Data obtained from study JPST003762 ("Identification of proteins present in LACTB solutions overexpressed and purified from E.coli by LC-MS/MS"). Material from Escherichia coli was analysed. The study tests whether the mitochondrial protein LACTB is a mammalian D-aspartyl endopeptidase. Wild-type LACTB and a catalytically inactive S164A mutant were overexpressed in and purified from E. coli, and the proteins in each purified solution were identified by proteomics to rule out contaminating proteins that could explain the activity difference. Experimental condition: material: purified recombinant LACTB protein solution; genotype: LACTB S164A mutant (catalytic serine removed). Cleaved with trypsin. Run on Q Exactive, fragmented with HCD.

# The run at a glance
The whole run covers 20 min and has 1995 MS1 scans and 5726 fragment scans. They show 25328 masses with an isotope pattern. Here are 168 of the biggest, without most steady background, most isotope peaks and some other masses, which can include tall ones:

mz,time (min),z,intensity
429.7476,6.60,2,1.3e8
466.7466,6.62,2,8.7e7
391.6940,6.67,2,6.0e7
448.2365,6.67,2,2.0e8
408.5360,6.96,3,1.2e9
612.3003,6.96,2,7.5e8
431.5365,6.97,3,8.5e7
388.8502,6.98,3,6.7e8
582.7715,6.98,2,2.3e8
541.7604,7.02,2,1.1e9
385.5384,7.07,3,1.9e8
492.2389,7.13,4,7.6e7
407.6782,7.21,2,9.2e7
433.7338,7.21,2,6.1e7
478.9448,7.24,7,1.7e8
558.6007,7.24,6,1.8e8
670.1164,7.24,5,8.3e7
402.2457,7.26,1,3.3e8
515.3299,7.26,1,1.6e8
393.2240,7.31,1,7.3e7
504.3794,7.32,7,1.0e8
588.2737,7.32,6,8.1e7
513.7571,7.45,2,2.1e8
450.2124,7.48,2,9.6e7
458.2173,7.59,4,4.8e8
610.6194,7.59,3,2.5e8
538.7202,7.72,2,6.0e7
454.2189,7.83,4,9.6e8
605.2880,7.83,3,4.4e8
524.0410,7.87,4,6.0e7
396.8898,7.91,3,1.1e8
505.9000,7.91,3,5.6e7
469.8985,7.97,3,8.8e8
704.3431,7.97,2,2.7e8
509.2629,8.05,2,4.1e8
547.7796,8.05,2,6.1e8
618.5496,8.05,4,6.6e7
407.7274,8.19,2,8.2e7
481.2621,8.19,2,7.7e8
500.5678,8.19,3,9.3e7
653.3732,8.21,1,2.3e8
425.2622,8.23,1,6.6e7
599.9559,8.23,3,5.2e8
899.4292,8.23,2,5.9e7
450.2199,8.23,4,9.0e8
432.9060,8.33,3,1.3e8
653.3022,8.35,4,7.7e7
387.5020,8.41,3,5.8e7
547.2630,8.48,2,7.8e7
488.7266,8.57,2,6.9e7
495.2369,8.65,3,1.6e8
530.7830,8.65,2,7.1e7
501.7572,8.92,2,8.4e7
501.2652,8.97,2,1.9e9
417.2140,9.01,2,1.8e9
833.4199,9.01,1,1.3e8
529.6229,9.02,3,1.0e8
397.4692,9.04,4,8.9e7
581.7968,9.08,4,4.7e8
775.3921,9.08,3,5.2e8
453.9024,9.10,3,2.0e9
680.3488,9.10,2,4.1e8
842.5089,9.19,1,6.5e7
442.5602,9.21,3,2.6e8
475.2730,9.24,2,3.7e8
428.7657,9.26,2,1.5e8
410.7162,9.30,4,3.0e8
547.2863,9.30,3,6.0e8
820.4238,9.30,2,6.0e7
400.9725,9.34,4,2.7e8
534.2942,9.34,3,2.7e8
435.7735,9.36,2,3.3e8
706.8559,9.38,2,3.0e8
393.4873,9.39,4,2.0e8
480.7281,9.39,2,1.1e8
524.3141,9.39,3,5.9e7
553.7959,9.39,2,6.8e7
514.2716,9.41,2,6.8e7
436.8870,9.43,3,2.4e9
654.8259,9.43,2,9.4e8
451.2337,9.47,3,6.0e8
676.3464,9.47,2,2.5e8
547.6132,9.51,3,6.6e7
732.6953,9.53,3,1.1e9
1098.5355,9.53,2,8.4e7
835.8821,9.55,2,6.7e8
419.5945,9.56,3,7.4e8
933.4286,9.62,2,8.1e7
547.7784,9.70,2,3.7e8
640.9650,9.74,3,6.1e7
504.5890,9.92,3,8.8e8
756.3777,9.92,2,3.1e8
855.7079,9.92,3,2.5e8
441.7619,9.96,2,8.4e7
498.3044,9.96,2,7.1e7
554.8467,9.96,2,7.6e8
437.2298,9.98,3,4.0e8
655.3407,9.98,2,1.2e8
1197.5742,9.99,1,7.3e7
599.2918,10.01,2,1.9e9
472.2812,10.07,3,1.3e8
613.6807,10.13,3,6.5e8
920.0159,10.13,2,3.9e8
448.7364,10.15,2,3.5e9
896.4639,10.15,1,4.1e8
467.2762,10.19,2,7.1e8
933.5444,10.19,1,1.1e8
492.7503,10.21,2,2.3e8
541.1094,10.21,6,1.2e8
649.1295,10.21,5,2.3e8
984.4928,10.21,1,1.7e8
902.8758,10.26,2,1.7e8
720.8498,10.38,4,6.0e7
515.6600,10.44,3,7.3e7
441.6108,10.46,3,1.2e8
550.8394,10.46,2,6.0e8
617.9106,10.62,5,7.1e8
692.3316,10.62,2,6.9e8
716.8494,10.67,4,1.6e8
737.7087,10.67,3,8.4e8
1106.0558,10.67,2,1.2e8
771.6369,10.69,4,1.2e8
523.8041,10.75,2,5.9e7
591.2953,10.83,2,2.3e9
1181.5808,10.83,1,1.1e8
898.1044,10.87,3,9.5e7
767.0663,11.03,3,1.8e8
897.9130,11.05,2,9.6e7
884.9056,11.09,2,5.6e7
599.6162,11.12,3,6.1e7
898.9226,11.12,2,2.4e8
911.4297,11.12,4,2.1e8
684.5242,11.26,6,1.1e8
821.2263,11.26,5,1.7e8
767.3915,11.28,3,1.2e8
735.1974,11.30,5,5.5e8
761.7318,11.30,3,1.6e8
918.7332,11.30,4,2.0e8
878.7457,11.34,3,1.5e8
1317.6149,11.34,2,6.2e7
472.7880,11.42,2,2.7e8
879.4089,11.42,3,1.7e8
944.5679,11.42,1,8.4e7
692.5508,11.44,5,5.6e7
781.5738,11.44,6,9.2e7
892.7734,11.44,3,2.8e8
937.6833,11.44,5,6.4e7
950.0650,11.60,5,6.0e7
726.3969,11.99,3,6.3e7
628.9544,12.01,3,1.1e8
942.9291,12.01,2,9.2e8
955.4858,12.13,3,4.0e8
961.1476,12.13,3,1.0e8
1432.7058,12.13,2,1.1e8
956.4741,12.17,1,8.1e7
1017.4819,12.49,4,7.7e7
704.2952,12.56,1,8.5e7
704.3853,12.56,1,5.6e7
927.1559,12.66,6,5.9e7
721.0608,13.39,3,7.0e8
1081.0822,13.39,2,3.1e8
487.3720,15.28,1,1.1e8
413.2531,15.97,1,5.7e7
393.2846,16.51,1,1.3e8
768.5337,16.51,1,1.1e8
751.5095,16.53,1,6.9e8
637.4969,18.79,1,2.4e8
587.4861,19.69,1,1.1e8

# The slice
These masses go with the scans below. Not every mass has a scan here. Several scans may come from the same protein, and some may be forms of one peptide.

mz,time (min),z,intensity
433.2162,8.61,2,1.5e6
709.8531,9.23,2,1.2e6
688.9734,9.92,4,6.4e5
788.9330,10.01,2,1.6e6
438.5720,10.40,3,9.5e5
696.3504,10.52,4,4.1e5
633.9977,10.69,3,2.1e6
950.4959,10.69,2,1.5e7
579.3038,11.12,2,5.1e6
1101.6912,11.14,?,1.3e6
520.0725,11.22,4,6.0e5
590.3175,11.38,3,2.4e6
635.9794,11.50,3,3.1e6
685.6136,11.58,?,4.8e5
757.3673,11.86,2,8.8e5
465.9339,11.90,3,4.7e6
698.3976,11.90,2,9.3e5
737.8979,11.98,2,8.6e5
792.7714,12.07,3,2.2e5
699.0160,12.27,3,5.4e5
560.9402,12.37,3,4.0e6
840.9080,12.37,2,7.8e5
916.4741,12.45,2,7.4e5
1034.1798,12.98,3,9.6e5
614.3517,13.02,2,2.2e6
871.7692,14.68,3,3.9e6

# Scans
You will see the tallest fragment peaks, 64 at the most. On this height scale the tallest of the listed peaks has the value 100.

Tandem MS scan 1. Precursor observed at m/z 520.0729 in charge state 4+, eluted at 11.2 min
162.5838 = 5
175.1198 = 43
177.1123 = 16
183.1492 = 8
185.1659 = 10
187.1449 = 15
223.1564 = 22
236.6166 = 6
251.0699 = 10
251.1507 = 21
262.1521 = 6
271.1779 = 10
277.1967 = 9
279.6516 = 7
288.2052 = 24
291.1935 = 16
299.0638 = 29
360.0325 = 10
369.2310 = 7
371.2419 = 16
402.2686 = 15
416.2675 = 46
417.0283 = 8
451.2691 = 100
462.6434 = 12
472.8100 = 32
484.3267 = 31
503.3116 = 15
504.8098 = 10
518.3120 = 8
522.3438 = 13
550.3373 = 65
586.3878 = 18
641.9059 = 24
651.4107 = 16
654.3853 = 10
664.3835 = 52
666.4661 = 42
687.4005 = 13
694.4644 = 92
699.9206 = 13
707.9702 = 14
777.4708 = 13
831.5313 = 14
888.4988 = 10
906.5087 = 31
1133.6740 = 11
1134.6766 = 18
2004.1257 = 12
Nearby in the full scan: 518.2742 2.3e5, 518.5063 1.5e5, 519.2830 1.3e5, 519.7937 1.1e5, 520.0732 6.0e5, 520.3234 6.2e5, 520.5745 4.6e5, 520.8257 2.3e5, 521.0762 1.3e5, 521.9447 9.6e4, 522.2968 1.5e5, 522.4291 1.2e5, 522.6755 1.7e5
Match: TIRLPIHIVKELNVYLR (99%)
Protein: RNA polymerase sigma factor RpoS (rpoS, P13445)
Assigned peaks: y1 +R at 175.1198, y2 +L at 288.2052, y3 +Y at 451.2691, y4 +V at 550.3373, y5 +N at 664.3835, y6 +L at 777.4708, y7 +E at 906.5087, y9 +VK at 1133.6740, b3 +TIR at 371.2419, b4 +L at 484.3267, b5(2+) +P at 291.1935, b6 +I at 694.4644, b7 +H at 831.5313, b7(2+) at 416.2675, b8(2+) +I at 472.8100, b9(2+) +V at 522.3438, b10(2+) +K at 586.3878, y2-NH3 at 271.1779, y7-H2O at 888.4988, b11-H2O(2+) at 641.9059, a2 at 187.1449, a6 at 666.4661, internal-IH-CO at 223.1564, internal-IH at 251.1507

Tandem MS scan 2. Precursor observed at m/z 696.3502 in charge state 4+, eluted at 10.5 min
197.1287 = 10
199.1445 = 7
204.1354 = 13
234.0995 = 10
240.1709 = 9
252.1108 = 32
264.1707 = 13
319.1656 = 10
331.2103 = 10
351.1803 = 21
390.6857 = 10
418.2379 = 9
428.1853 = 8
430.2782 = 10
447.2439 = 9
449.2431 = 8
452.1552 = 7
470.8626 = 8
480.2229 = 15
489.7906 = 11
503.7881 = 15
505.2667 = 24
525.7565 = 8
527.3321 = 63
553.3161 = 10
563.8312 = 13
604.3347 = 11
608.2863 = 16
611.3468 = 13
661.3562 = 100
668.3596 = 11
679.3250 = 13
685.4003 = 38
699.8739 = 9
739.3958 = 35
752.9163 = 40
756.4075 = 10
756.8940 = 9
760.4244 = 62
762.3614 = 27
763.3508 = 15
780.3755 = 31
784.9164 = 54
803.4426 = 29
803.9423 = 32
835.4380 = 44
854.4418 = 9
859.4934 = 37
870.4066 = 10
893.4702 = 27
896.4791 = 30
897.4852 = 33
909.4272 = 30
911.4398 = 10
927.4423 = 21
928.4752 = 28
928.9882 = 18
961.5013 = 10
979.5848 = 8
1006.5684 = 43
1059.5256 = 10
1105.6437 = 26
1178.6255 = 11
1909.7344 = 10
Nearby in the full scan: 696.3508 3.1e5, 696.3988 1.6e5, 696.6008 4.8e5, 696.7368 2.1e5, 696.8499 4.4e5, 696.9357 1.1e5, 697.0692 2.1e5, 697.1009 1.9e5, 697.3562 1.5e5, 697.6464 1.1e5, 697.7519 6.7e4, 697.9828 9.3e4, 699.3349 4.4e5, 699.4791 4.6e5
Match: GGHVEQATFWTGLRPM[+15.9949]TPDGTPVVGR (98%)
Protein: D-amino acid dehydrogenase (dadA, P0A6J7)
Assigned peaks: y3 +VGR at 331.2103, y4 +V at 430.2782, y5 +P at 527.3321, y5(2+) at 264.1707, y7 +GT at 685.4003, y9 +PD at 897.4852, y9(2+) at 449.2431, y13(2+) at 699.8739, y14(2+) +L at 756.4075, y15(2+) +G at 784.9164, y16(2+) +T at 835.4380, y17(2+) +W at 928.4752, y18(3+) +F at 668.3596, b3 +GGH at 252.1108, b4 +V at 351.1803, b5 +E at 480.2229, b6 +Q at 608.2863, b7 +A at 679.3250, b8 +T at 780.3755, b8(2+) at 390.6857, b9 +F at 927.4423, y6-NH3 at 611.3468, y12-CH4SO at 1178.6255, y15-CH4SO(2+) at 752.9163, y16-CH4SO(2+) at 803.4426, y17-CH4SO(2+) at 896.4791, b3-H2O at 234.0995, b8-H2O at 762.3614, b8-NH3 at 763.3508, b9-H2O at 909.4272, internal-PV at 197.1287, internal-VV at 199.1445, y16-CH4SO(2+) iso1 at 803.9423

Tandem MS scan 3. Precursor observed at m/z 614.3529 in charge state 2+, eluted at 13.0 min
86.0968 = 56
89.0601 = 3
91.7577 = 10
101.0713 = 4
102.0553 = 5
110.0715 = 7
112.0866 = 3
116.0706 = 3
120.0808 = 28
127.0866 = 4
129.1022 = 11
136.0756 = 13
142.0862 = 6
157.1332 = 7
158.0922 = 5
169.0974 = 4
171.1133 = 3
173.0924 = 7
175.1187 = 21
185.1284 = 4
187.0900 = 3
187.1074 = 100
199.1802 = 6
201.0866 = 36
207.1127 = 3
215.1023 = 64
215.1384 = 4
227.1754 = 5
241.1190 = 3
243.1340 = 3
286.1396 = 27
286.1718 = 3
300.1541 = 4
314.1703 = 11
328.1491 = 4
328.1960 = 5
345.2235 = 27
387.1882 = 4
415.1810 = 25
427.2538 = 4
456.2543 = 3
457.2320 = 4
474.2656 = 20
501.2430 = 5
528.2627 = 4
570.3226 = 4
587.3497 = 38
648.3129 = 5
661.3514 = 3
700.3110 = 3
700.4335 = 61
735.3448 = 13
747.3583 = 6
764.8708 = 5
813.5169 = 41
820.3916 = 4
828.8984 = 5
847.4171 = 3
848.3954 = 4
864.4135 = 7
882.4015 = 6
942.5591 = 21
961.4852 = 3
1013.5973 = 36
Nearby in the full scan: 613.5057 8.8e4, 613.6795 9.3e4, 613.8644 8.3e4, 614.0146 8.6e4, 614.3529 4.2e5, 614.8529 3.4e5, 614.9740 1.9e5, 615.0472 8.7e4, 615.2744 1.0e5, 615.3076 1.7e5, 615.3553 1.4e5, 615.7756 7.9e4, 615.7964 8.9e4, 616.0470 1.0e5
Match: DVAEILLEGLR (99%)
Protein: Glutamine--fructose-6-phosphate aminotransferase [isomerizing] (glmS, Q8XEG2)
Assigned peaks: y1 +R at 175.1187, y3 +GL at 345.2235, y4 +E at 474.2656, y5 +L at 587.3497, y6 +L at 700.4335, y7 +I at 813.5169, y8 +E at 942.5591, y9 +A at 1013.5973, b2 +DV at 215.1023, b3 +A at 286.1396, b4 +E at 415.1810, b5 +I at 528.2627, y1-NH3 at 158.0922, y3-NH3 at 328.1960, y4-H2O at 456.2543, y5-NH3 at 570.3226, a2 at 187.1074, a4 at 387.1882, internal-VA at 171.1133, internal-AE-CO at 173.0924, internal-IL-CO at 199.1802, internal-AE at 201.0866, internal-EI-CO at 215.1384, internal-IL at 227.1754, internal-EI at 243.1340, internal-VAE at 300.1541, internal-AEI at 314.1703, internal-AEIL at 427.2538, Imm-L/I at 86.0968, Imm-E at 102.0553, Imm-R-NH3 at 112.0866

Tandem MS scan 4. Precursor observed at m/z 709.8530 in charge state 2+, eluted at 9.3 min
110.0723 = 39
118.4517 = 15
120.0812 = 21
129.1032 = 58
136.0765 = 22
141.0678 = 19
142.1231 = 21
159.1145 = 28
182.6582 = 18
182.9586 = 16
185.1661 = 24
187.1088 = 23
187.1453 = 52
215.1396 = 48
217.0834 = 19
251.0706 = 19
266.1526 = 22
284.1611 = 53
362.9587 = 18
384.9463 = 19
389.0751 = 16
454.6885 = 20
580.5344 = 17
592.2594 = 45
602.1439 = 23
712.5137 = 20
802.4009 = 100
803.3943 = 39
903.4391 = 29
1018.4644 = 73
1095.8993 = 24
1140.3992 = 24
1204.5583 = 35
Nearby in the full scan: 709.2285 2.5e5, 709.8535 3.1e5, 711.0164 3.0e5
Match: ITSVDTPLGGDSEK (90%)
Protein: RNA polymerase sigma factor RpoS (rpoS, P13445)
Assigned peaks: y6 at 592.2594, y8 +PL at 802.4009, y9 +T at 903.4391, y10 +D at 1018.4644, y12 +SV at 1204.5583, b2 +IT at 215.1396, y1-H2O at 129.1032, b3-H2O at 284.1611, a2 at 187.1453, internal-SV-CO at 159.1145, internal-SV at 187.1088, internal-DT at 217.0834

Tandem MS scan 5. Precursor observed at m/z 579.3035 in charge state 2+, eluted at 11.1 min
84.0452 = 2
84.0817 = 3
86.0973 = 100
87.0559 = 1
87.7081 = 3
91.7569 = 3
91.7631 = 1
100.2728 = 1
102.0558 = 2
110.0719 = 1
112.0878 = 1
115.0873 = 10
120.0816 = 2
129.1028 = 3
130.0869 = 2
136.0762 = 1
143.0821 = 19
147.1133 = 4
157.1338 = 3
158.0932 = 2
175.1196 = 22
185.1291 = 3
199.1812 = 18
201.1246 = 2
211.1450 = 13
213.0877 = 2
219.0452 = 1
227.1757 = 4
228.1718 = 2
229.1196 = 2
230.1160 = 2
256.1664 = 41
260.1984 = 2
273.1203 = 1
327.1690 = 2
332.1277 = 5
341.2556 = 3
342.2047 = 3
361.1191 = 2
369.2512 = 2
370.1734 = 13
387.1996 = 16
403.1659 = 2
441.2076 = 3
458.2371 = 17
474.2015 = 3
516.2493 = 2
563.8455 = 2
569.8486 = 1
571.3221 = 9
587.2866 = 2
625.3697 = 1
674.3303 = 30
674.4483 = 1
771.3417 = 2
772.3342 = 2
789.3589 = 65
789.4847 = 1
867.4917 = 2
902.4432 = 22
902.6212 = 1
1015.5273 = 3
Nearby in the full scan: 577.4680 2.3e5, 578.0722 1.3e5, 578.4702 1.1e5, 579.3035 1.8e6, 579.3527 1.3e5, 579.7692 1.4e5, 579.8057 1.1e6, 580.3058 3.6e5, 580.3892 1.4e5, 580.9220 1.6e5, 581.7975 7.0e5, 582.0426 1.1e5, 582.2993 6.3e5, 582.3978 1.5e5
Match: AALIDCLAPDR (99%)
Protein: Outer membrane protein A (ompA, P0A911)
Assigned peaks: y1 +R at 175.1196, y3 +PD at 387.1996, y4 +A at 458.2371, y5 +L at 571.3221, y6 +C at 674.3303, y7 +D at 789.3589, y8 +I at 902.4432, y9 +L at 1015.5273, b2 +AA at 143.0821, b3 +L at 256.1664, b4 +I at 369.2512, b6 +DC at 587.2866, y1-NH3 at 158.0932, y2-NH3 at 273.1203, y3-NH3 at 370.1734, y4-NH3 at 441.2076, y7-H2O at 771.3417, y7-NH3 at 772.3342, a2 at 115.0873, a3 at 228.1718, a4 at 341.2556, internal-AL-CO at 157.1338, internal-AL at 185.1291, internal-LI-CO at 199.1812, internal-ID-CO at 201.1246, internal-PD at 213.0877, internal-DC at 219.0452, internal-LI at 227.1757, internal-ID at 229.1196, internal-IDC at 332.1277, internal-LID at 342.2047, internal-DCLA at 403.1659, Imm-L/I at 86.0973, Imm-R-NH3 at 112.0878

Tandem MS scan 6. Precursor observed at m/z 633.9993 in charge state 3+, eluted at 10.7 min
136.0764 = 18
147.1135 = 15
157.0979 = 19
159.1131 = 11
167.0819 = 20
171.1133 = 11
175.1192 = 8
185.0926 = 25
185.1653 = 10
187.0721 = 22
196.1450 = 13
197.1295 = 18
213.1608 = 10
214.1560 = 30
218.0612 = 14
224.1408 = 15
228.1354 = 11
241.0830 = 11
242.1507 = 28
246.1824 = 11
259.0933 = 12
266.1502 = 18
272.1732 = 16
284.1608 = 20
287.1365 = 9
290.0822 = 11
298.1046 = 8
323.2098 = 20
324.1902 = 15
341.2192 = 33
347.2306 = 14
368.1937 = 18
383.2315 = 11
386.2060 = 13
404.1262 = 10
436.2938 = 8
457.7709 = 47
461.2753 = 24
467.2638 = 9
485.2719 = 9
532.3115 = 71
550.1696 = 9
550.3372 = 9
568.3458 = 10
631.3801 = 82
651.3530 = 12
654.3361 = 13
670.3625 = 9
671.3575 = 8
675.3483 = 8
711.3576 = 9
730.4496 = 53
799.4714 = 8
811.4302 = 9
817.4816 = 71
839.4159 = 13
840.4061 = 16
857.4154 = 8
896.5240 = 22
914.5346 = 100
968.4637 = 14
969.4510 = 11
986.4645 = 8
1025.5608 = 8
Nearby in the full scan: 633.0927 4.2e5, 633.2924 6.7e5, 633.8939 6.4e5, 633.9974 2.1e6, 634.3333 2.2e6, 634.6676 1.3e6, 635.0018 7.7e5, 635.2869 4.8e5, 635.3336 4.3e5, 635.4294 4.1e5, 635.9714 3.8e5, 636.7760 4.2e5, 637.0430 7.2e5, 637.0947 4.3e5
Match: QIVLNCGEEPSVVANTVK (99%)
Protein: Chaperonin GroEL (groEL, P0A6F7)
Assigned peaks: y1 +K at 147.1135, y2 +V at 246.1824, y3 +T at 347.2306, y4 +N at 461.2753, y5 +A at 532.3115, y6 +V at 631.3801, y7 +V at 730.4496, y8 +S at 817.4816, y9 +P at 914.5346, y9(2+) at 457.7709, b2 +QI at 242.1507, b3 +V at 341.2192, b5 +LN at 568.3458, b6 +C at 671.3575, b8 +GE at 857.4154, b9 +E at 986.4645, y8-H2O at 799.4714, y9-H2O at 896.5240, y10-H2O at 1025.5608, b2-H2O at 224.1408, b3-H2O at 323.2098, b3-NH3 at 324.1902, b4-H2O at 436.2938, b5-H2O at 550.3372, b6-NH3 at 654.3361, b7-NH3 at 711.3576, b8-H2O at 839.4159, b9-H2O at 968.4637, a2 at 214.1560, internal-PS-CO at 157.0979, internal-PS-H2O at 167.0819, internal-VA at 171.1133, internal-PS at 185.0926, internal-IV-CO at 185.1653, internal-GE at 187.0721, internal-IV at 213.1608, internal-NC at 218.0612, internal-LN at 228.1354, internal-EE-H2O at 241.0830, internal-EE at 259.0933, internal-PSV-H2O at 266.1502, internal-PSV at 284.1608, internal-ANT at 287.1365, internal-CGE at 290.0822, internal-PSVV at 383.2315, internal-VANT at 386.2060, internal-NCGE at 404.1262

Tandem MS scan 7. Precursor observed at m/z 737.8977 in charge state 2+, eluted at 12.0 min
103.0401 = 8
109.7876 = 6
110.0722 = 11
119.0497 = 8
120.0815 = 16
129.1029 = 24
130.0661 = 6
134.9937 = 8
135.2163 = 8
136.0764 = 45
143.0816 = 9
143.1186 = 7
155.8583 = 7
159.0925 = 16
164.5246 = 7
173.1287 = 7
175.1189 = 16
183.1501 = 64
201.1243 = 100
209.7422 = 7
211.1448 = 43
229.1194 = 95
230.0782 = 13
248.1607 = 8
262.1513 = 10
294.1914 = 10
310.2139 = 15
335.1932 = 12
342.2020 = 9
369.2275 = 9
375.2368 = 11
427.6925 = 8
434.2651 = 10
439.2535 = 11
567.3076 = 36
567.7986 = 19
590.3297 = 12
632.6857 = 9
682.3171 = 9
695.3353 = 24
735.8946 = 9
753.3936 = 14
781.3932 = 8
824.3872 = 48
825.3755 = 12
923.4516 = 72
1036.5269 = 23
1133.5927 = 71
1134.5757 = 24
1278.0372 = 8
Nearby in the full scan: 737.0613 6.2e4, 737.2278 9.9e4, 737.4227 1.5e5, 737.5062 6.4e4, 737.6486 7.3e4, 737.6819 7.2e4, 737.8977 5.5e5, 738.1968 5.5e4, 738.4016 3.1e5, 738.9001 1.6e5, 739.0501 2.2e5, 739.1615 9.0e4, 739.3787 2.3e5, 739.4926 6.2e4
Match: DLLPLVEGCTVSTK (99%)
Protein: ATP-dependent protease ATPase subunit HslU (hslU, P0A6H6)
Assigned peaks: y2 +TK at 248.1607, y3 +S at 335.1932, y4 +V at 434.2651, y7 +GCT at 695.3353, y8 +E at 824.3872, y9 +V at 923.4516, y10 +L at 1036.5269, y11 +P at 1133.5927, y11(2+) at 567.3076, b2 +DL at 229.1194, b3 +L at 342.2020, b4 +P at 439.2535, y1-H2O at 129.1029, a2 at 201.1243, internal-LP-CO at 183.1501, internal-LP at 211.1448, internal-PLV at 310.2139

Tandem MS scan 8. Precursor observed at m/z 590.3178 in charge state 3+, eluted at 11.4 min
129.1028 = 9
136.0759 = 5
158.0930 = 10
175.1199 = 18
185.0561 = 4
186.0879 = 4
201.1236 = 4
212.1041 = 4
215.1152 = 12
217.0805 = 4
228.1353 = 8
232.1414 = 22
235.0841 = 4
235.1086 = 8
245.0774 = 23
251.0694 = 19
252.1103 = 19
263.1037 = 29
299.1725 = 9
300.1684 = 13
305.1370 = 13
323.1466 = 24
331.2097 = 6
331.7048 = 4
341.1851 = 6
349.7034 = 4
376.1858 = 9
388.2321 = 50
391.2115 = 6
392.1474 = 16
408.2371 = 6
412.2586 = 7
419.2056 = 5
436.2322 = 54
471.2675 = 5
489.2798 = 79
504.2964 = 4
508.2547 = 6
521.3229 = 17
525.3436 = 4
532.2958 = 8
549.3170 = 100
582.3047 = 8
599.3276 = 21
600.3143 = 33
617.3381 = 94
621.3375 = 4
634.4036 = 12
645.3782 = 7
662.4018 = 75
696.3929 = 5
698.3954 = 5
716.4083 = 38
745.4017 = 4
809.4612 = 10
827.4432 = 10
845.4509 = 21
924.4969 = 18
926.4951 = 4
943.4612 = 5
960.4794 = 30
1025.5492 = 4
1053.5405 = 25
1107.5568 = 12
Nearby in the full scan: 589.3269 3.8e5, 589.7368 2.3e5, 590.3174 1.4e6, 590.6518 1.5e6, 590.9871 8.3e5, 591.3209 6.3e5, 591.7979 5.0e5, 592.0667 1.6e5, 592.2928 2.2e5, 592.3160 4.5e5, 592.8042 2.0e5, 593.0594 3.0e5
Match: HNALLIFDEVQTGVGR (99%)
Protein: Succinylornithine transaminase (astC, P77581)
Assigned peaks: y1 +R at 175.1199, y2 +G at 232.1414, y3 +V at 331.2097, y4 +G at 388.2321, y5 +T at 489.2798, y6 +Q at 617.3381, y7 +V at 716.4083, y8 +E at 845.4509, y9 +D at 960.4794, y10 +F at 1107.5568, b2 +HN at 252.1103, b3 +A at 323.1466, b4 +L at 436.2322, b5 +L at 549.3170, b6 +I at 662.4018, b6(2+) at 331.7048, b8 +FD at 924.4969, b9 +E at 1053.5405, y1-NH3 at 158.0930, y2-NH3 at 215.1152, y5-H2O at 471.2675, y6-H2O at 599.3276, y6-NH3 at 600.3143, y6-H2O(2+) at 300.1684, y7-H2O at 698.3954, y7-H2O(2+) at 349.7034, y8-H2O at 827.4432, b2-NH3 at 235.0841, b3-H2O at 305.1370, b4-NH3 at 419.2056, b5-NH3 at 532.2958, b6-NH3 at 645.3782, a4 at 408.2371, a5 at 521.3229, a6 at 634.4036, a9 at 1025.5492, internal-NA at 186.0879, internal-VQ at 228.1353, internal-FD-CO at 235.1086, internal-DE at 245.0774, internal-FD at 263.1037, internal-NAL at 299.1725, internal-IFD at 376.1858, internal-FDE at 392.1474, internal-NALL at 412.2586

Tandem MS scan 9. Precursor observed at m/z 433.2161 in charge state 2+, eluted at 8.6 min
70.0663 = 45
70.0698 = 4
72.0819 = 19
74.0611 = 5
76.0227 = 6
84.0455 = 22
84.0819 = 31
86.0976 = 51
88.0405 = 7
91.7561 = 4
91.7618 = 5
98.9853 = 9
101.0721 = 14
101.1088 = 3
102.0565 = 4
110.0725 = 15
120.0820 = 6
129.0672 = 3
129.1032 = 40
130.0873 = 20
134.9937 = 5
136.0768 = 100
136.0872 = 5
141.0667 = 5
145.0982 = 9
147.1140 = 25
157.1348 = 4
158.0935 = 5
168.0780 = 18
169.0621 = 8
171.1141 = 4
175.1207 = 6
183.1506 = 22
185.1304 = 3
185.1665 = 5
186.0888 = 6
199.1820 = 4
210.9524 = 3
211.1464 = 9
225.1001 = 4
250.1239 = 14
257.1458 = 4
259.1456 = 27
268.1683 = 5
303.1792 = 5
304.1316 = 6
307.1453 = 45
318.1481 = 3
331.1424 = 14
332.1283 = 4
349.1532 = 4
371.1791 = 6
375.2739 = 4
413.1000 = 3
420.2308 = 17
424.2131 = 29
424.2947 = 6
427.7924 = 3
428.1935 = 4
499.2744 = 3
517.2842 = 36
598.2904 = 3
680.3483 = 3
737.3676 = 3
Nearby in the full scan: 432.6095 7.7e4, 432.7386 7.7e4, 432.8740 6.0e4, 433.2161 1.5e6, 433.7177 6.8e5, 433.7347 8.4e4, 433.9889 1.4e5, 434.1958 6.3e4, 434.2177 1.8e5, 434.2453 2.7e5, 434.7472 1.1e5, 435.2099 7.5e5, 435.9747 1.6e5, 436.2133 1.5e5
Match: QGYPIGCK (99%)
Protein: Large ribosomal subunit protein uL5 (rplE, P62401)
Assigned peaks: y1 +K at 147.1140, y2 +C at 250.1239, y3 +G at 307.1453, y4 +I at 420.2308, y5 +P at 517.2842, y5(2+) at 259.1456, y6 +Y at 680.3483, y7 +G at 737.3676, b2 +QG at 186.0888, b3 +Y at 349.1532, y1-H2O at 129.1032, y1-NH3 at 130.0873, b2-H2O at 168.0780, b2-NH3 at 169.0621, b3-H2O at 331.1424, b3-NH3 at 332.1283, b4-H2O at 428.1935, a1 at 101.0721, a2 at 158.0935, precursor-H2O(2+) at 424.2131, internal-IG at 171.1141, internal-PI-CO at 183.1506, internal-PI at 211.1464, internal-PIG at 268.1683, internal-GYP at 318.1481, internal-PIGC at 371.1791, Imm-P at 70.0663, Imm-Q-NH3 at 84.0455, Imm-K-NH3 at 84.0819, Imm-L/I at 86.0976, Imm-K at 101.1088, Imm-Y at 136.0768

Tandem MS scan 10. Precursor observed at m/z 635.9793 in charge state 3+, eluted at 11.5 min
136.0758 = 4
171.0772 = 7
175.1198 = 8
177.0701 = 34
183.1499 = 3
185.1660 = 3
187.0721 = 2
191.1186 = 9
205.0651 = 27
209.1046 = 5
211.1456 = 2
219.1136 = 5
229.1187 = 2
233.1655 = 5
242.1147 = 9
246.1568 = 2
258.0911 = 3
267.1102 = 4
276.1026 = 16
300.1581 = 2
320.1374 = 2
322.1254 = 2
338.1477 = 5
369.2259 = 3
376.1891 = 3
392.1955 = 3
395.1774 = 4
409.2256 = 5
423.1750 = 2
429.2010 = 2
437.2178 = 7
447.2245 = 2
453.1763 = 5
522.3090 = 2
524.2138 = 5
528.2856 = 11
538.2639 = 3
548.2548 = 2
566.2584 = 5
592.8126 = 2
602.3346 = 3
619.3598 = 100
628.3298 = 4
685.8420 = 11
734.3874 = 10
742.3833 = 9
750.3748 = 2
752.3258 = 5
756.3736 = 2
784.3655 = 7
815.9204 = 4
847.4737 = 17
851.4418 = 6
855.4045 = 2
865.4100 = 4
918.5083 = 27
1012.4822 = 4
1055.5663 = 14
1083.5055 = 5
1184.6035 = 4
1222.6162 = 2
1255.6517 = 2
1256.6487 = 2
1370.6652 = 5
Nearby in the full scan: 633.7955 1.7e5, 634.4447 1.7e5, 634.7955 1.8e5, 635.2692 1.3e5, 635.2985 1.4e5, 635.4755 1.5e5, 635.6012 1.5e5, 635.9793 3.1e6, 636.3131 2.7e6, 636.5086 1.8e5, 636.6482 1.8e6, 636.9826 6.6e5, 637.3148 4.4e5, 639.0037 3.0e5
Match: TCAFIDAEHALDPIYAR (99%)
Protein: Protein RecA (recA, P0A7G8)
Assigned peaks: y1 +R at 175.1198, y2 +A at 246.1568, y3 +Y at 409.2256, y4 +I at 522.3090, y5 +P at 619.3598, y6 +D at 734.3874, y7 +L at 847.4737, y8 +A at 918.5083, y9 +H at 1055.5663, y9(2+) at 528.2856, y10 +E at 1184.6035, y10(2+) at 592.8126, y11 +A at 1255.6517, y11(2+) at 628.3298, y12 +D at 1370.6652, y12(2+) at 685.8420, y13(2+) +I at 742.3833, y14(2+) +F at 815.9204, y15(2+) +A at 851.4418, b2 +TC at 205.0651, b3 +A at 276.1026, b4 +F at 423.1750, y3-NH3 at 392.1955, y5-NH3 at 602.3346, b3-H2O at 258.0911, a2 at 177.0701, a4 at 395.1774, internal-PI-CO at 183.1499, internal-DA at 187.0721, internal-AF-CO at 191.1186, internal-HA at 209.1046, internal-PI at 211.1456, internal-AF at 219.1136, internal-ID at 229.1187, internal-EH at 267.1102, internal-IDA at 300.1581, internal-AEH-H2O at 320.1374, internal-CAF at 322.1254, internal-AEH at 338.1477, internal-FID at 376.1891, internal-IDAE at 429.2010, internal-HALD at 437.2178, internal-AFID at 447.2245, internal-DAEH at 453.1763, Imm-Y at 136.0758, y11 iso1 at 1256.6487

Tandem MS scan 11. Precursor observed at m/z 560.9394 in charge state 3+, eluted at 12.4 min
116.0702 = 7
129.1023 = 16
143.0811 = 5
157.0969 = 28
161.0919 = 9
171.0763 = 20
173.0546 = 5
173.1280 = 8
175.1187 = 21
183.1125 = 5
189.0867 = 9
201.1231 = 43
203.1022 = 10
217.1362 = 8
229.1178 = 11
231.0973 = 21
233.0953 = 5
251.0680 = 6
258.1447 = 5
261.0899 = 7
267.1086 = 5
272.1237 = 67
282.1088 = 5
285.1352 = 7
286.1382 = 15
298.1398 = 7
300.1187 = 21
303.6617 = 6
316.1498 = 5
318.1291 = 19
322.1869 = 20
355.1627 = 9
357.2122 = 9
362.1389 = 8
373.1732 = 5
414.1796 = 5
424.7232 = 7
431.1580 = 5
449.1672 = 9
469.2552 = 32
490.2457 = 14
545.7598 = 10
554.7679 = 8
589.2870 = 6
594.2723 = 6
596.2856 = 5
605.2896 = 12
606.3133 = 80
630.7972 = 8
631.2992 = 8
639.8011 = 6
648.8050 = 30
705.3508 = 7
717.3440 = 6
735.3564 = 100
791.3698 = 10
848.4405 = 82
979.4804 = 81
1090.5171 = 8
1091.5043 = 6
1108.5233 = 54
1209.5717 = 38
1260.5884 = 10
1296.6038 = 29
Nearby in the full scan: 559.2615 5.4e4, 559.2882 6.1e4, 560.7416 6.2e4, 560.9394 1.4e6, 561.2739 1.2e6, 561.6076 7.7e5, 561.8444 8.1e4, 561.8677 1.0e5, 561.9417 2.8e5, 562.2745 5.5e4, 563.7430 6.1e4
Match: VGDLSTEMIEHFFR (99%)
Protein: Histidine biosynthesis bifunctional protein HisB (hisB, Q9S5G5)
Assigned peaks: y1 +R at 175.1187, y2 +F at 322.1869, y3 +F at 469.2552, y4 +H at 606.3133, y4(2+) at 303.6617, y5 +E at 735.3564, y6 +I at 848.4405, y6(2+) at 424.7232, y7 +M at 979.4804, y7(2+) at 490.2457, y8 +E at 1108.5233, y8(2+) at 554.7679, y9 +T at 1209.5717, y9(2+) at 605.2896, y10 +S at 1296.6038, y10(2+) at 648.8050, y11(2+) +L at 705.3508, y13(2+) +GD at 791.3698, b2 +VG at 157.0969, b3 +D at 272.1237, y4-NH3 at 589.2870, y5-H2O at 717.3440, y8-H2O at 1090.5171, y8-NH3 at 1091.5043, y8-H2O(2+) at 545.7598, y9-H2O(2+) at 596.2856, y10-H2O(2+) at 639.8011, a2 at 129.1023, internal-ST-CO at 161.0919, internal-ST-H2O at 171.0763, internal-GD at 173.0546, internal-LS-CO at 173.1280, internal-LS-H2O at 183.1125, internal-ST at 189.0867, internal-LS at 201.1231, internal-TE-CO at 203.1022, internal-DL at 229.1178, internal-TE at 231.0973, internal-EM-CO at 233.0953, internal-EM at 261.0899, internal-EH at 267.1086, internal-HF at 285.1352, internal-GDL at 286.1382, internal-DLS-H2O at 298.1398, internal-STE-H2O at 300.1187, internal-DLS at 316.1498, internal-STE at 318.1291, internal-TEM at 362.1389, internal-GDLS at 373.1732, internal-EHF at 414.1796, internal-STEM at 449.1672

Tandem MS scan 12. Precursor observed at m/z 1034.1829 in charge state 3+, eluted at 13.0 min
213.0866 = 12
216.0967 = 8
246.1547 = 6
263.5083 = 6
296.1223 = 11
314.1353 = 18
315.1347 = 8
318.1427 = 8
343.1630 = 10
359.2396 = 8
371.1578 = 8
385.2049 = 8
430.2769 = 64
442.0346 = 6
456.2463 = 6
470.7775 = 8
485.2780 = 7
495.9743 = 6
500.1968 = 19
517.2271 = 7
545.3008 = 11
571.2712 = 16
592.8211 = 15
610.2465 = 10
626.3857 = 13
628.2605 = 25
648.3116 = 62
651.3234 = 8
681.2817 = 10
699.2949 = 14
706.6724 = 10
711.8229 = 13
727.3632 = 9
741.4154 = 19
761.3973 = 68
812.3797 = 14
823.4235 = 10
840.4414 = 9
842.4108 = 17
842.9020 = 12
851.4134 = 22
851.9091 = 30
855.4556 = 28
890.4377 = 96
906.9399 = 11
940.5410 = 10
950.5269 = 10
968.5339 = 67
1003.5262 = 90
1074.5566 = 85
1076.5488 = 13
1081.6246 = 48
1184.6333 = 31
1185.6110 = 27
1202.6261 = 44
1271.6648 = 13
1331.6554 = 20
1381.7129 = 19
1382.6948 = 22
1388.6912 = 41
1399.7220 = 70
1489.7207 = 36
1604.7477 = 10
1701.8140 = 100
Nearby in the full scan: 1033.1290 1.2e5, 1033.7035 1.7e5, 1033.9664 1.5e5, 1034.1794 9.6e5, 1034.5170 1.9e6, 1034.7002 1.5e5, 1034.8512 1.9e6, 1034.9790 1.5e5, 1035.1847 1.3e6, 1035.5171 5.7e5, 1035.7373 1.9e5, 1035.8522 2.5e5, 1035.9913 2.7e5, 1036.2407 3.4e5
Match: KLGVDIDNLLCSQPDTGEQALEICDALAR (99%)
Protein: Protein RecA (recA, P0A7G8)
Assigned peaks: y2 +AR at 246.1547, y3 +L at 359.2396, y4 +A at 430.2769, y5 +D at 545.3008, y6 +C at 648.3116, y7 +I at 761.3973, y8 +E at 890.4377, y9 +L at 1003.5262, y10 +A at 1074.5566, y11 +Q at 1202.6261, y12 +E at 1331.6554, y13 +G at 1388.6912, y14 +T at 1489.7207, y15 +D at 1604.7477, y16 +P at 1701.8140, y16(2+) at 851.4134, b6 at 626.3857, b7 +D at 741.4154, b8 +N at 855.4556, b9 +L at 968.5339, b10 +L at 1081.6246, b11 +C at 1184.6333, b11(2+) at 592.8211, b12 +S at 1271.6648, b13 +Q at 1399.7220, y11-NH3 at 1185.6110, y16-H2O(2+) at 842.4108, y16-NH3(2+) at 842.9020, y17-NH3(2+) at 906.9399, b9-H2O at 950.5269, b13-H2O at 1381.7129, b13-NH3 at 1382.6948, a9 at 940.5410, internal-PD at 213.0866, internal-SQ at 216.0967, internal-PDT-H2O at 296.1223, internal-PDT at 314.1353, internal-IDN at 343.1630, internal-PDTG at 371.1578, internal-LGVD at 385.2049, internal-IDNL at 456.2463, internal-PDTGE at 500.1968, internal-PDTGEQ at 628.2605, y16(2+) iso1 at 851.9091

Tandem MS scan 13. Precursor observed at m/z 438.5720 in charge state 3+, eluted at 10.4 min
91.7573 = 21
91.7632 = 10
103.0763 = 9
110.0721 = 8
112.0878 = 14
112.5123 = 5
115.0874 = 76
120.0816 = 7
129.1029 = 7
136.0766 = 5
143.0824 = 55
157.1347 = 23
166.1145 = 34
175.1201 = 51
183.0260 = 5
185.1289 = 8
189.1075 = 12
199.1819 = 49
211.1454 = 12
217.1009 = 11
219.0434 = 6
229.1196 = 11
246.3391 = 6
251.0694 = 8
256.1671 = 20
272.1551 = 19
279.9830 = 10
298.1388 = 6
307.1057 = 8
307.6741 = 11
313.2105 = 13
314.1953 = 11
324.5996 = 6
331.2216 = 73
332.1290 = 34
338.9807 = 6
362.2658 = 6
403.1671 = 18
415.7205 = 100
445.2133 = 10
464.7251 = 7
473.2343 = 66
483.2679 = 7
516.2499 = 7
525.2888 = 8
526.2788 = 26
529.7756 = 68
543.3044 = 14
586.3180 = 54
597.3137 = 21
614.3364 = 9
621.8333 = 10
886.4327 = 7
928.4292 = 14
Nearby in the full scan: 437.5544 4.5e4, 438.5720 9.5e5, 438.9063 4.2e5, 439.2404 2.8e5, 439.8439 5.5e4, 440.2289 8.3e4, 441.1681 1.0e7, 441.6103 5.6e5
Against scan 5, the neutral mass is about 156.10 Da heavier. The peaks in common include that scan's b2, b3 and y1. Shifted by that mass: that scan's y3 to 543.3044 (y4 here), y4 to 614.3364 (y5 here).
Match: AALIDCLAPDRR (99%)
Protein: Outer membrane protein A (ompA, P0A911)
Assigned peaks: y1 +R at 175.1201, y2 +R at 331.2216, y2(2+) at 166.1145, y4 +PD at 543.3044, y4(2+) at 272.1551, y5 +A at 614.3364, y5(2+) at 307.6741, y7(2+) +CL at 415.7205, y8(2+) +D at 473.2343, y9(2+) +I at 529.7756, y10(2+) +L at 586.3180, y11(2+) +A at 621.8333, b2 +AA at 143.0824, b3 +L at 256.1671, y2-H2O at 313.2105, y2-NH3 at 314.1953, y4-H2O at 525.2888, y4-NH3 at 526.2788, y5-NH3 at 597.3137, y8-NH3 at 928.4292, y8-NH3(2+) at 464.7251, a2 at 115.0874, internal-AL-CO at 157.1347, internal-AL at 185.1289, internal-CL-CO at 189.1075, internal-CL at 217.1009, internal-DC at 219.0434, internal-ID at 229.1196, internal-IDC at 332.1290, internal-DCLA at 403.1671, internal-LIDC at 445.2133, Imm-R-NH3 at 112.0878

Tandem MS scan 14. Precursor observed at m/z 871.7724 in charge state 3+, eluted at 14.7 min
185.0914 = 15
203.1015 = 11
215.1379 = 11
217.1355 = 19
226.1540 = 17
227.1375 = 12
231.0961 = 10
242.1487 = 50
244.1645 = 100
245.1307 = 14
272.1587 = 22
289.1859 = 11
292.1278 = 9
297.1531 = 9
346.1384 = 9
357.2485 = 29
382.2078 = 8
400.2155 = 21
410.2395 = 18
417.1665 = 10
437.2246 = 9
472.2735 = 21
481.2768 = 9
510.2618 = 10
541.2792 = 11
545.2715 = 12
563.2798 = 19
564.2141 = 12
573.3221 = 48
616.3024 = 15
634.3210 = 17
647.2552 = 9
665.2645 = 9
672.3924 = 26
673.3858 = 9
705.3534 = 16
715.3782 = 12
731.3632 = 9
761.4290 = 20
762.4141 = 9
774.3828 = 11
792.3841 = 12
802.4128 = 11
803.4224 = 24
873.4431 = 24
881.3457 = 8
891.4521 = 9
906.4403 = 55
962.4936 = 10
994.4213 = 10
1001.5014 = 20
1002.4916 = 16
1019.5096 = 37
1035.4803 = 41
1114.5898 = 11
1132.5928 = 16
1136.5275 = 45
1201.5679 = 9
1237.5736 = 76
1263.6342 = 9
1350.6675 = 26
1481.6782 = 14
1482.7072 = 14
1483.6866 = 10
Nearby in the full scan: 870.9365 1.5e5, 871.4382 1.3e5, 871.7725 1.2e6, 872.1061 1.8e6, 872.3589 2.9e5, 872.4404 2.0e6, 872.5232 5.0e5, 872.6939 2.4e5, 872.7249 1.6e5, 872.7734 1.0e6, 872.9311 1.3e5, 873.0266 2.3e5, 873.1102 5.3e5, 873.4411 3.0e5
Match: SALQYAASVAGLMITTECMVTDLPK (99%)
Protein: Chaperonin GroEL (groEL, P0A6F7)
Assigned peaks: y2 +PK at 244.1645, y3 +L at 357.2485, y4 +D at 472.2735, y5 +T at 573.3221, y6 +V at 672.3924, y7 +M at 803.4224, y8 +C at 906.4403, y9 +E at 1035.4803, y10 +T at 1136.5275, y11 +T at 1237.5736, y12 +I at 1350.6675, b3 +SAL at 272.1587, b4 +Q at 400.2155, b5 +Y at 563.2798, b6 +A at 634.3210, b7 +A at 705.3534, b8 +S at 792.3841, b9 +V at 891.4521, b10 +A at 962.4936, b11 +G at 1019.5096, b12 +L at 1132.5928, b13 +M at 1263.6342, y2-H2O at 226.1540, y2-NH3 at 227.1375, b4-H2O at 382.2078, b5-H2O at 545.2715, b6-H2O at 616.3024, b8-H2O at 774.3828, b9-H2O at 873.4431, b11-H2O at 1001.5014, b11-NH3 at 1002.4916, b12-H2O at 1114.5898, internal-TT-H2O at 185.0914, internal-TT at 203.1015, internal-IT at 215.1379, internal-LM-CO at 217.1355, internal-TE at 231.0961, internal-LQ at 242.1487, internal-LM at 245.1307, internal-QY at 292.1278

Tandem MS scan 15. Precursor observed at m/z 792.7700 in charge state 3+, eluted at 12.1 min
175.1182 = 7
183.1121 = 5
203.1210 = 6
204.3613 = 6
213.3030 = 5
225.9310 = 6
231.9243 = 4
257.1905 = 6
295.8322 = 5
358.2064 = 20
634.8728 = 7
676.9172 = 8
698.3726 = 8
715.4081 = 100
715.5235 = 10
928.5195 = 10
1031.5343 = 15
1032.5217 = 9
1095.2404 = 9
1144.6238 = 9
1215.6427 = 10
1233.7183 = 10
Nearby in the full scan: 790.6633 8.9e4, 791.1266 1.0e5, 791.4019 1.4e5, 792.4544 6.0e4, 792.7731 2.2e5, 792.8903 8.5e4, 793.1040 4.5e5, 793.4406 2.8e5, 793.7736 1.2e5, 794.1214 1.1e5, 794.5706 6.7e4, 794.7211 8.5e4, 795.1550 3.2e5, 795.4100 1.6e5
Match: LSKELGYLGSLAICNVPGSSLVR (90%)
Protein: Glutamine--fructose-6-phosphate aminotransferase [isomerizing] (glmS, Q8XEG2)
Assigned peaks: y1 +R at 175.1182, y7 at 715.4081, y7(2+) at 358.2064, y9 +NV at 928.5195, y10 +C at 1031.5343, y11 +I at 1144.6238, y12 +A at 1215.6427, y7-NH3 at 698.3726, b2-H2O at 183.1121

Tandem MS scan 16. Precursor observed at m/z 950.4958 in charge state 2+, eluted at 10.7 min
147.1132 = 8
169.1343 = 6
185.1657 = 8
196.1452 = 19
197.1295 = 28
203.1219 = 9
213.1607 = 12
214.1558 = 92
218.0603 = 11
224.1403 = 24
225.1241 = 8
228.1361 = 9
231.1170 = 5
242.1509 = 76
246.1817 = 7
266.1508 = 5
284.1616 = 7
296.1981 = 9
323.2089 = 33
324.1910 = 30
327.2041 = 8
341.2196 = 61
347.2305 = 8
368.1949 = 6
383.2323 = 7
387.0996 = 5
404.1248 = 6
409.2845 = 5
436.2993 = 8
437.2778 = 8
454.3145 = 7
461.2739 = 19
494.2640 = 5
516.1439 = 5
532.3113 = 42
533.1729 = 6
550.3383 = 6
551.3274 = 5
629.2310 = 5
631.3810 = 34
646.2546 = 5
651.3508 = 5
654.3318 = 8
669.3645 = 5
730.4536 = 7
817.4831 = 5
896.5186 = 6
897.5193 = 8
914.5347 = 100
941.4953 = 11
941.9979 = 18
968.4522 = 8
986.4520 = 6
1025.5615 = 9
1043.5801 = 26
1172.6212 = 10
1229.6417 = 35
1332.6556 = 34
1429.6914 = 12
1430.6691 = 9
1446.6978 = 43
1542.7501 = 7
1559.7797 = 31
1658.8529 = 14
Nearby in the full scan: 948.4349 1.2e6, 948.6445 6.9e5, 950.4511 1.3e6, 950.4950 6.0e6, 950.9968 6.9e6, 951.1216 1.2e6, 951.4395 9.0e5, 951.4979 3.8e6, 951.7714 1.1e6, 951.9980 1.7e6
Same neutral mass as scan 6, in a different charge state and at about the same time. Recurring here: that scan's y2, y3, y4, y5, y6, y7, y8 and y9.
Match: QIVLNCGEEPSVVANTVK (99%)
Protein: Chaperonin GroEL (groEL, P0A6F7)
Assigned peaks: y1 +K at 147.1132, y2 +V at 246.1817, y3 +T at 347.2305, y4 +N at 461.2739, y5 +A at 532.3113, y6 +V at 631.3810, y7 +V at 730.4536, y8 +S at 817.4831, y9 +P at 914.5347, y10 +E at 1043.5801, y11 +E at 1172.6212, y12 +G at 1229.6417, y13 +C at 1332.6556, y14 +N at 1446.6978, y15 +L at 1559.7797, y16 +V at 1658.8529, b2 +QI at 242.1509, b3 +V at 341.2196, y9-H2O at 896.5186, y10-H2O at 1025.5615, y15-NH3 at 1542.7501, b2-H2O at 224.1403, b2-NH3 at 225.1241, b3-H2O at 323.2089, b3-NH3 at 324.1910, b4-NH3 at 437.2778, b5-H2O at 550.3383, b6-NH3 at 654.3318, b9-H2O at 968.4522, a2 at 214.1558, precursor-H2O(2+) at 941.4953, internal-IV-CO at 185.1657, internal-IV at 213.1607, internal-NC at 218.0603, internal-LN at 228.1361, internal-PSV-H2O at 266.1508, internal-PSV at 284.1616, internal-VLN at 327.2041, internal-PSVV at 383.2323, internal-NCGE at 404.1248, precursor-H2O(2+) iso1 at 941.9979

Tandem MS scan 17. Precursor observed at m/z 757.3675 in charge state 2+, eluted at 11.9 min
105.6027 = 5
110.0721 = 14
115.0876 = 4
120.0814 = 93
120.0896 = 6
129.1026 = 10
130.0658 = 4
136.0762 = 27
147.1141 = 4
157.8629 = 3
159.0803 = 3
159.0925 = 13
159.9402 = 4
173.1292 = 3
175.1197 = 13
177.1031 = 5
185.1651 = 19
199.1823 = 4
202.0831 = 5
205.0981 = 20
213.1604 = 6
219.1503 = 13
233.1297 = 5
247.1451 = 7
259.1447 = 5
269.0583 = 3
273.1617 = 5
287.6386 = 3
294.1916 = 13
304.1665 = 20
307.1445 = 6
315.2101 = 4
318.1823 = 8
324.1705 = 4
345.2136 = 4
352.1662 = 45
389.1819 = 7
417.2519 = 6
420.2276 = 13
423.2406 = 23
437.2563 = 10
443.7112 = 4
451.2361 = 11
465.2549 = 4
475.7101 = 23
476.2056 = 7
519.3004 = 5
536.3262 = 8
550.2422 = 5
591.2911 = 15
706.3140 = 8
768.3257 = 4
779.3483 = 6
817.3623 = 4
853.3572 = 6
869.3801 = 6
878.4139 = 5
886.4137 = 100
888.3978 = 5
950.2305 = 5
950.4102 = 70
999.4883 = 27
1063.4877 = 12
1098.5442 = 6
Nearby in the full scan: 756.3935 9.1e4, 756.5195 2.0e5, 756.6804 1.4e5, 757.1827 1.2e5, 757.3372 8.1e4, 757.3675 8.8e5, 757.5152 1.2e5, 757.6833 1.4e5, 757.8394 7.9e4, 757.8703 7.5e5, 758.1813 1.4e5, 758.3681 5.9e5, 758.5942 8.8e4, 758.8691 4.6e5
Match: FGFVLPM[+15.9949]DECLAR (99%)
Protein: Histidine biosynthesis bifunctional protein HisB (hisB, Q9S5G5)
Assigned peaks: y1 +R at 175.1197, y5 at 591.2911, y6 +D at 706.3140, y7 +M[+15.9949] at 853.3572, y8 +P at 950.4102, y8(2+) at 475.7101, y9 +L at 1063.4877, b2 +FG at 205.0981, b3 +F at 352.1662, b4 +V at 451.2361, y8-CH4SO at 886.4137, y8-CH4SO(2+) at 443.7112, a2 at 177.1031, a3 at 324.1705, a4 at 423.2406, internal-GFV at 304.1665, internal-GFVL at 417.2519, Imm-F at 120.0814

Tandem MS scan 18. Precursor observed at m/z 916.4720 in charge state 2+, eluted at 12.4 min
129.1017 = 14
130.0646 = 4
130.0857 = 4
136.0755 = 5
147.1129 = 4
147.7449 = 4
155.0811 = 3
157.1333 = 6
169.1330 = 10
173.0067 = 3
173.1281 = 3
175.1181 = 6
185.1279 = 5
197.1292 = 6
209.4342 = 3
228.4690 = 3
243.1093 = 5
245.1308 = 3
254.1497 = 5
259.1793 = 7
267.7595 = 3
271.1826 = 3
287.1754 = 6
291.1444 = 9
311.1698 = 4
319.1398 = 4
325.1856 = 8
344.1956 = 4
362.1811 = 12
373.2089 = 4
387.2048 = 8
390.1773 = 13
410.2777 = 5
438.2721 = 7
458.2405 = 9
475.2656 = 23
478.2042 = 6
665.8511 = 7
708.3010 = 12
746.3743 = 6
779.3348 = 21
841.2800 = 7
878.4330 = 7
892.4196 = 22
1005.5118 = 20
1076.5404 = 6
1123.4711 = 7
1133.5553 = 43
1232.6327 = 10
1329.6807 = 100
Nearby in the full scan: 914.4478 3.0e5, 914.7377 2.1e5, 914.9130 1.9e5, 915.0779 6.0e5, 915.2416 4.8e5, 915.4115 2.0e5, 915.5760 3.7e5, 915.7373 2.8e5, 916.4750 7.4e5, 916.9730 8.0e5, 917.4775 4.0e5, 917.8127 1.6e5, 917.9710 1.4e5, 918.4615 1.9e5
Match: ALGGGFPVGALLATEECAR (99%)
Protein: Succinylornithine transaminase (astC, P77581)
Assigned peaks: y1 +R at 175.1181, y4 +ECA at 478.2042, y6 +TE at 708.3010, y7 +A at 779.3348, y8 +L at 892.4196, y9 +L at 1005.5118, y10 +A at 1076.5404, y11 +G at 1133.5553, y12 +V at 1232.6327, y13 +P at 1329.6807, b2 +AL at 185.1279, a2 at 157.1333, internal-PV-CO at 169.1330, internal-PV at 197.1292, internal-FP at 245.1308, internal-PVG at 254.1497, internal-GGGF at 319.1398, internal-PVGA at 325.1856, internal-FPV at 344.1956, internal-PVGAL at 438.2721

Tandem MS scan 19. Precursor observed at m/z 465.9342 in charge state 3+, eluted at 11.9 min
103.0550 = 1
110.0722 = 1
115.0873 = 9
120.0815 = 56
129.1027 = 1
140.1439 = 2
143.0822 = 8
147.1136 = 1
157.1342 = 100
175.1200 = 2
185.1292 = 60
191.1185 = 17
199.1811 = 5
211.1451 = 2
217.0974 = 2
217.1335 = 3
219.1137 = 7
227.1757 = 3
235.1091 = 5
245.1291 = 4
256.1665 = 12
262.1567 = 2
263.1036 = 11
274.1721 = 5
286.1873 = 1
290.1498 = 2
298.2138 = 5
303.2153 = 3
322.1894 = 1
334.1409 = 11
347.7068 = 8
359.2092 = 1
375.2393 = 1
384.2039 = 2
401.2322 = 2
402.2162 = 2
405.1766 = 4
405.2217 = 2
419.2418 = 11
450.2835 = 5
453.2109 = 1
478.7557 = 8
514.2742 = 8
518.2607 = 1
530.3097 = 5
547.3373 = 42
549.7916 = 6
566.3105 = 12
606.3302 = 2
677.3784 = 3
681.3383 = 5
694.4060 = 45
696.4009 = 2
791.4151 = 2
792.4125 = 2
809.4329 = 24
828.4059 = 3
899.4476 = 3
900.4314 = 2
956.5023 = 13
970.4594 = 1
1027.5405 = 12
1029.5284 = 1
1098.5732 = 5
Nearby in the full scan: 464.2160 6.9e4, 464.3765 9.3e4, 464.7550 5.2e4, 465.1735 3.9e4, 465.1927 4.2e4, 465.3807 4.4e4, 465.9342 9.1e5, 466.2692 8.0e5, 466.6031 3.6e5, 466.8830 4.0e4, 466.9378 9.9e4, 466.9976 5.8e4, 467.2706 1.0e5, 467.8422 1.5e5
Match: ALLAAFDFPFRK (90%)
Protein: Large ribosomal subunit protein uL5 (rplE, P62401)
Assigned peaks: y1 +K at 147.1136, y2 +R at 303.2153, y3 +F at 450.2835, y4 +P at 547.3373, y4(2+) at 274.1721, y5 +F at 694.4060, y5(2+) at 347.7068, y6 +D at 809.4329, y6(2+) at 405.2217, y7 +F at 956.5023, y7(2+) at 478.7557, y8 +A at 1027.5405, y8(2+) at 514.2742, y9 +A at 1098.5732, y9(2+) at 549.7916, y10(2+) +L at 606.3302, b2 +AL at 185.1292, b3 +L at 298.2138, y1-H2O at 129.1027, y2-NH3 at 286.1873, y3-NH3(2+) at 217.1335, y4-NH3 at 530.3097, y5-NH3 at 677.3784, y6-NH3 at 792.4125, a2 at 157.1342, internal-AA-CO at 115.0873, internal-AA at 143.0822, internal-AF-CO at 191.1185, internal-LL-CO at 199.1811, internal-AF at 219.1137, internal-LL at 227.1757, internal-FD-CO at 235.1091, internal-FP at 245.1291, internal-LAA at 256.1665, internal-FD at 263.1036, internal-AAF at 290.1498, internal-AFD at 334.1409, internal-PFR at 401.2322, internal-AAFD at 405.1766, Imm-F at 120.0815

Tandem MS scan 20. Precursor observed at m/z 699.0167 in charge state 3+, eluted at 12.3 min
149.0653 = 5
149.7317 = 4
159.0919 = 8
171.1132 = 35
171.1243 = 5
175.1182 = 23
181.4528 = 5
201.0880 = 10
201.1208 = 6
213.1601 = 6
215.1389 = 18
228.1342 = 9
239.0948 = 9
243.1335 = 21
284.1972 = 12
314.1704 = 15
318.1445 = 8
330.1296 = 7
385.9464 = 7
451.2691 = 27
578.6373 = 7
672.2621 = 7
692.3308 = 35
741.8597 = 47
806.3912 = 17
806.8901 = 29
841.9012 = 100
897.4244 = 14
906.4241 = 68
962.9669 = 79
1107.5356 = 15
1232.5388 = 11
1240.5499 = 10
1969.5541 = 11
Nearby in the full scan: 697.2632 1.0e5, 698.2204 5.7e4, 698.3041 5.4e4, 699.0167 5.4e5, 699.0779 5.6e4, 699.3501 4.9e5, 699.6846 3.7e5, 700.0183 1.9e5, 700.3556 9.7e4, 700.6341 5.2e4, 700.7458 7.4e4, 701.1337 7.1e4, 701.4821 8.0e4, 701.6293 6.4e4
Match: AVLEAEVQMCGELRDYLR (90%)
Protein: Beta-galactosidase (lacZ, P00722)
Assigned peaks: y1 +R at 175.1182, y3 +YL at 451.2691, y11(2+) at 692.3308, y12(2+) +V at 741.8597, y13(2+) +E at 806.3912, y14(2+) +A at 841.9012, y15(2+) +E at 906.4241, y16(2+) +L at 962.9669, b2 +AV at 171.1132, b3 +L at 284.1972, y9-NH3 at 1107.5356, y15-H2O(2+) at 897.4244, internal-EA at 201.0880, internal-VL at 213.1601, internal-LE-CO at 215.1389, internal-VQ at 228.1342, internal-LE at 243.1335, internal-LEA at 314.1704, internal-EAE at 330.1296, y13(2+) iso1 at 806.8901

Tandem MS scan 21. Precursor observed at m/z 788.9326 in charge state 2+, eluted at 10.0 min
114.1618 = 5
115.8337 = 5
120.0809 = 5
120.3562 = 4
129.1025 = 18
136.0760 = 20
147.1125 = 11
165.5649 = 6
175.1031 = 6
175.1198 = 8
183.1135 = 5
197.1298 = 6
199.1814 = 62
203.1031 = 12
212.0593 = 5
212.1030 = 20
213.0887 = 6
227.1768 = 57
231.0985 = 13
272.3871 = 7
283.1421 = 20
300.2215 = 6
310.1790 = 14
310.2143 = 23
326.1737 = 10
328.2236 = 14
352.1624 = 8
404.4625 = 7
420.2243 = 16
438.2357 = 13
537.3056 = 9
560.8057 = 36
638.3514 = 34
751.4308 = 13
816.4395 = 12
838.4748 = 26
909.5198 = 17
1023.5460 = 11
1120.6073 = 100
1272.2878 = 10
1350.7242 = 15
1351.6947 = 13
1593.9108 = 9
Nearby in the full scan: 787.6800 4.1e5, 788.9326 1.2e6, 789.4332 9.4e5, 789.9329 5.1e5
Match: ILTEPNASITVQYK (99%)
Protein: ATP-dependent protease ATPase subunit HslU (hslU, P0A6H6)
Assigned peaks: y1 +K at 147.1125, y2 +Y at 310.1790, y3 +Q at 438.2357, y4 +V at 537.3056, y5 +T at 638.3514, y6 +I at 751.4308, y7 +S at 838.4748, y8 +A at 909.5198, y9 +N at 1023.5460, y10 +P at 1120.6073, y10(2+) at 560.8057, b2 +IL at 227.1768, b3 +T at 328.2236, y1-H2O at 129.1025, y3-H2O at 420.2243, b3-H2O at 310.2143, a2 at 199.1814, internal-TE-CO at 203.1031, internal-PN at 212.1030, internal-TE-H2O at 213.0887, internal-TE at 231.0985, internal-PNA at 283.1421, Imm-Y at 136.0760

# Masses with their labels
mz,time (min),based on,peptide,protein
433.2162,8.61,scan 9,QGYPIGCK,rplE
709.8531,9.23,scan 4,ITSVDTPLGGDSEK,rpoS
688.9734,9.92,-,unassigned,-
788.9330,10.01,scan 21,ILTEPNASITVQYK,hslU
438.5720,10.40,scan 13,AALIDCLAPDRR,ompA
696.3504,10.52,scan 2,GGHVEQATFWTGLRPM[+15.9949]TPDGTPVVGR,dadA
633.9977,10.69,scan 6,QIVLNCGEEPSVVANTVK,groEL
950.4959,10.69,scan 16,QIVLNCGEEPSVVANTVK,groEL
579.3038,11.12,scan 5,AALIDCLAPDR,ompA
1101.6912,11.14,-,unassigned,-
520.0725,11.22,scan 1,TIRLPIHIVKELNVYLR,rpoS
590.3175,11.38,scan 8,HNALLIFDEVQTGVGR,astC
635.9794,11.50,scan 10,TCAFIDAEHALDPIYAR,recA
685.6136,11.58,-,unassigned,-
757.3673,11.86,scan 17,FGFVLPM[+15.9949]DECLAR,hisB
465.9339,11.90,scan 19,ALLAAFDFPFRK,rplE
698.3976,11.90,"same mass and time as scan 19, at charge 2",ALLAAFDFPFRK,rplE
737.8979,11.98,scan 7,DLLPLVEGCTVSTK,hslU
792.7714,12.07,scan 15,LSKELGYLGSLAICNVPGSSLVR,glmS
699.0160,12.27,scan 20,AVLEAEVQMCGELRDYLR,lacZ
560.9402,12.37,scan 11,VGDLSTEMIEHFFR,hisB
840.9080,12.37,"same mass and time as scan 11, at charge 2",VGDLSTEMIEHFFR,hisB
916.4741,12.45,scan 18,ALGGGFPVGALLATEECAR,astC
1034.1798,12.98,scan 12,KLGVDIDNLLCSQPDTGEQALEICDALAR,recA
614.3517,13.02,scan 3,DVAEILLEGLR,glmS
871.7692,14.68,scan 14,SALQYAASVAGLMITTECMVTDLPK,groEL

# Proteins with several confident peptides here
- Scans 1 and 4: 2 peptides of RNA polymerase sigma factor RpoS (rpoS, P13445). These scans cover residues 164-180 and 219-232 of its 330 residues.
- Scans 3 and 15: 2 peptides of Glutamine--fructose-6-phosphate aminotransferase [isomerizing] (glmS, Q8XEG2). These scans cover residues 12-22 and 362-384 of its 609 residues.
- Scans 5 and 13: 2 peptides of Outer membrane protein A (ompA, P0A911). These scans cover residues 318-329 of its 346 residues.
- Scans 6, 14 and 16: 2 peptides of Chaperonin GroEL (groEL, P0A6F7). These scans cover residues 453-470 and 502-526 of its 548 residues.
- Scans 7 and 21: 2 peptides of ATP-dependent protease ATPase subunit HslU (hslU, P0A6H6). These scans cover residues 280-293 and 343-356 of its 443 residues.
- Scans 8 and 18: 2 peptides of Succinylornithine transaminase (astC, P77581). These scans cover residues 216-231 and 253-271 of its 406 residues.
- Scans 9 and 19: 2 peptides of Large ribosomal subunit protein uL5 (rplE, P62401). These scans cover residues 81-88 and 168-179 of its 179 residues.
- Scans 10 and 12: 2 peptides of Protein RecA (recA, P0A7G8). These scans cover residues 90-135 of its 353 residues.
- Scans 11 and 17: 2 peptides of Histidine biosynthesis bifunctional protein HisB (hisB, Q9S5G5). These scans cover residues 256-268 and 290-303 of its 355 residues.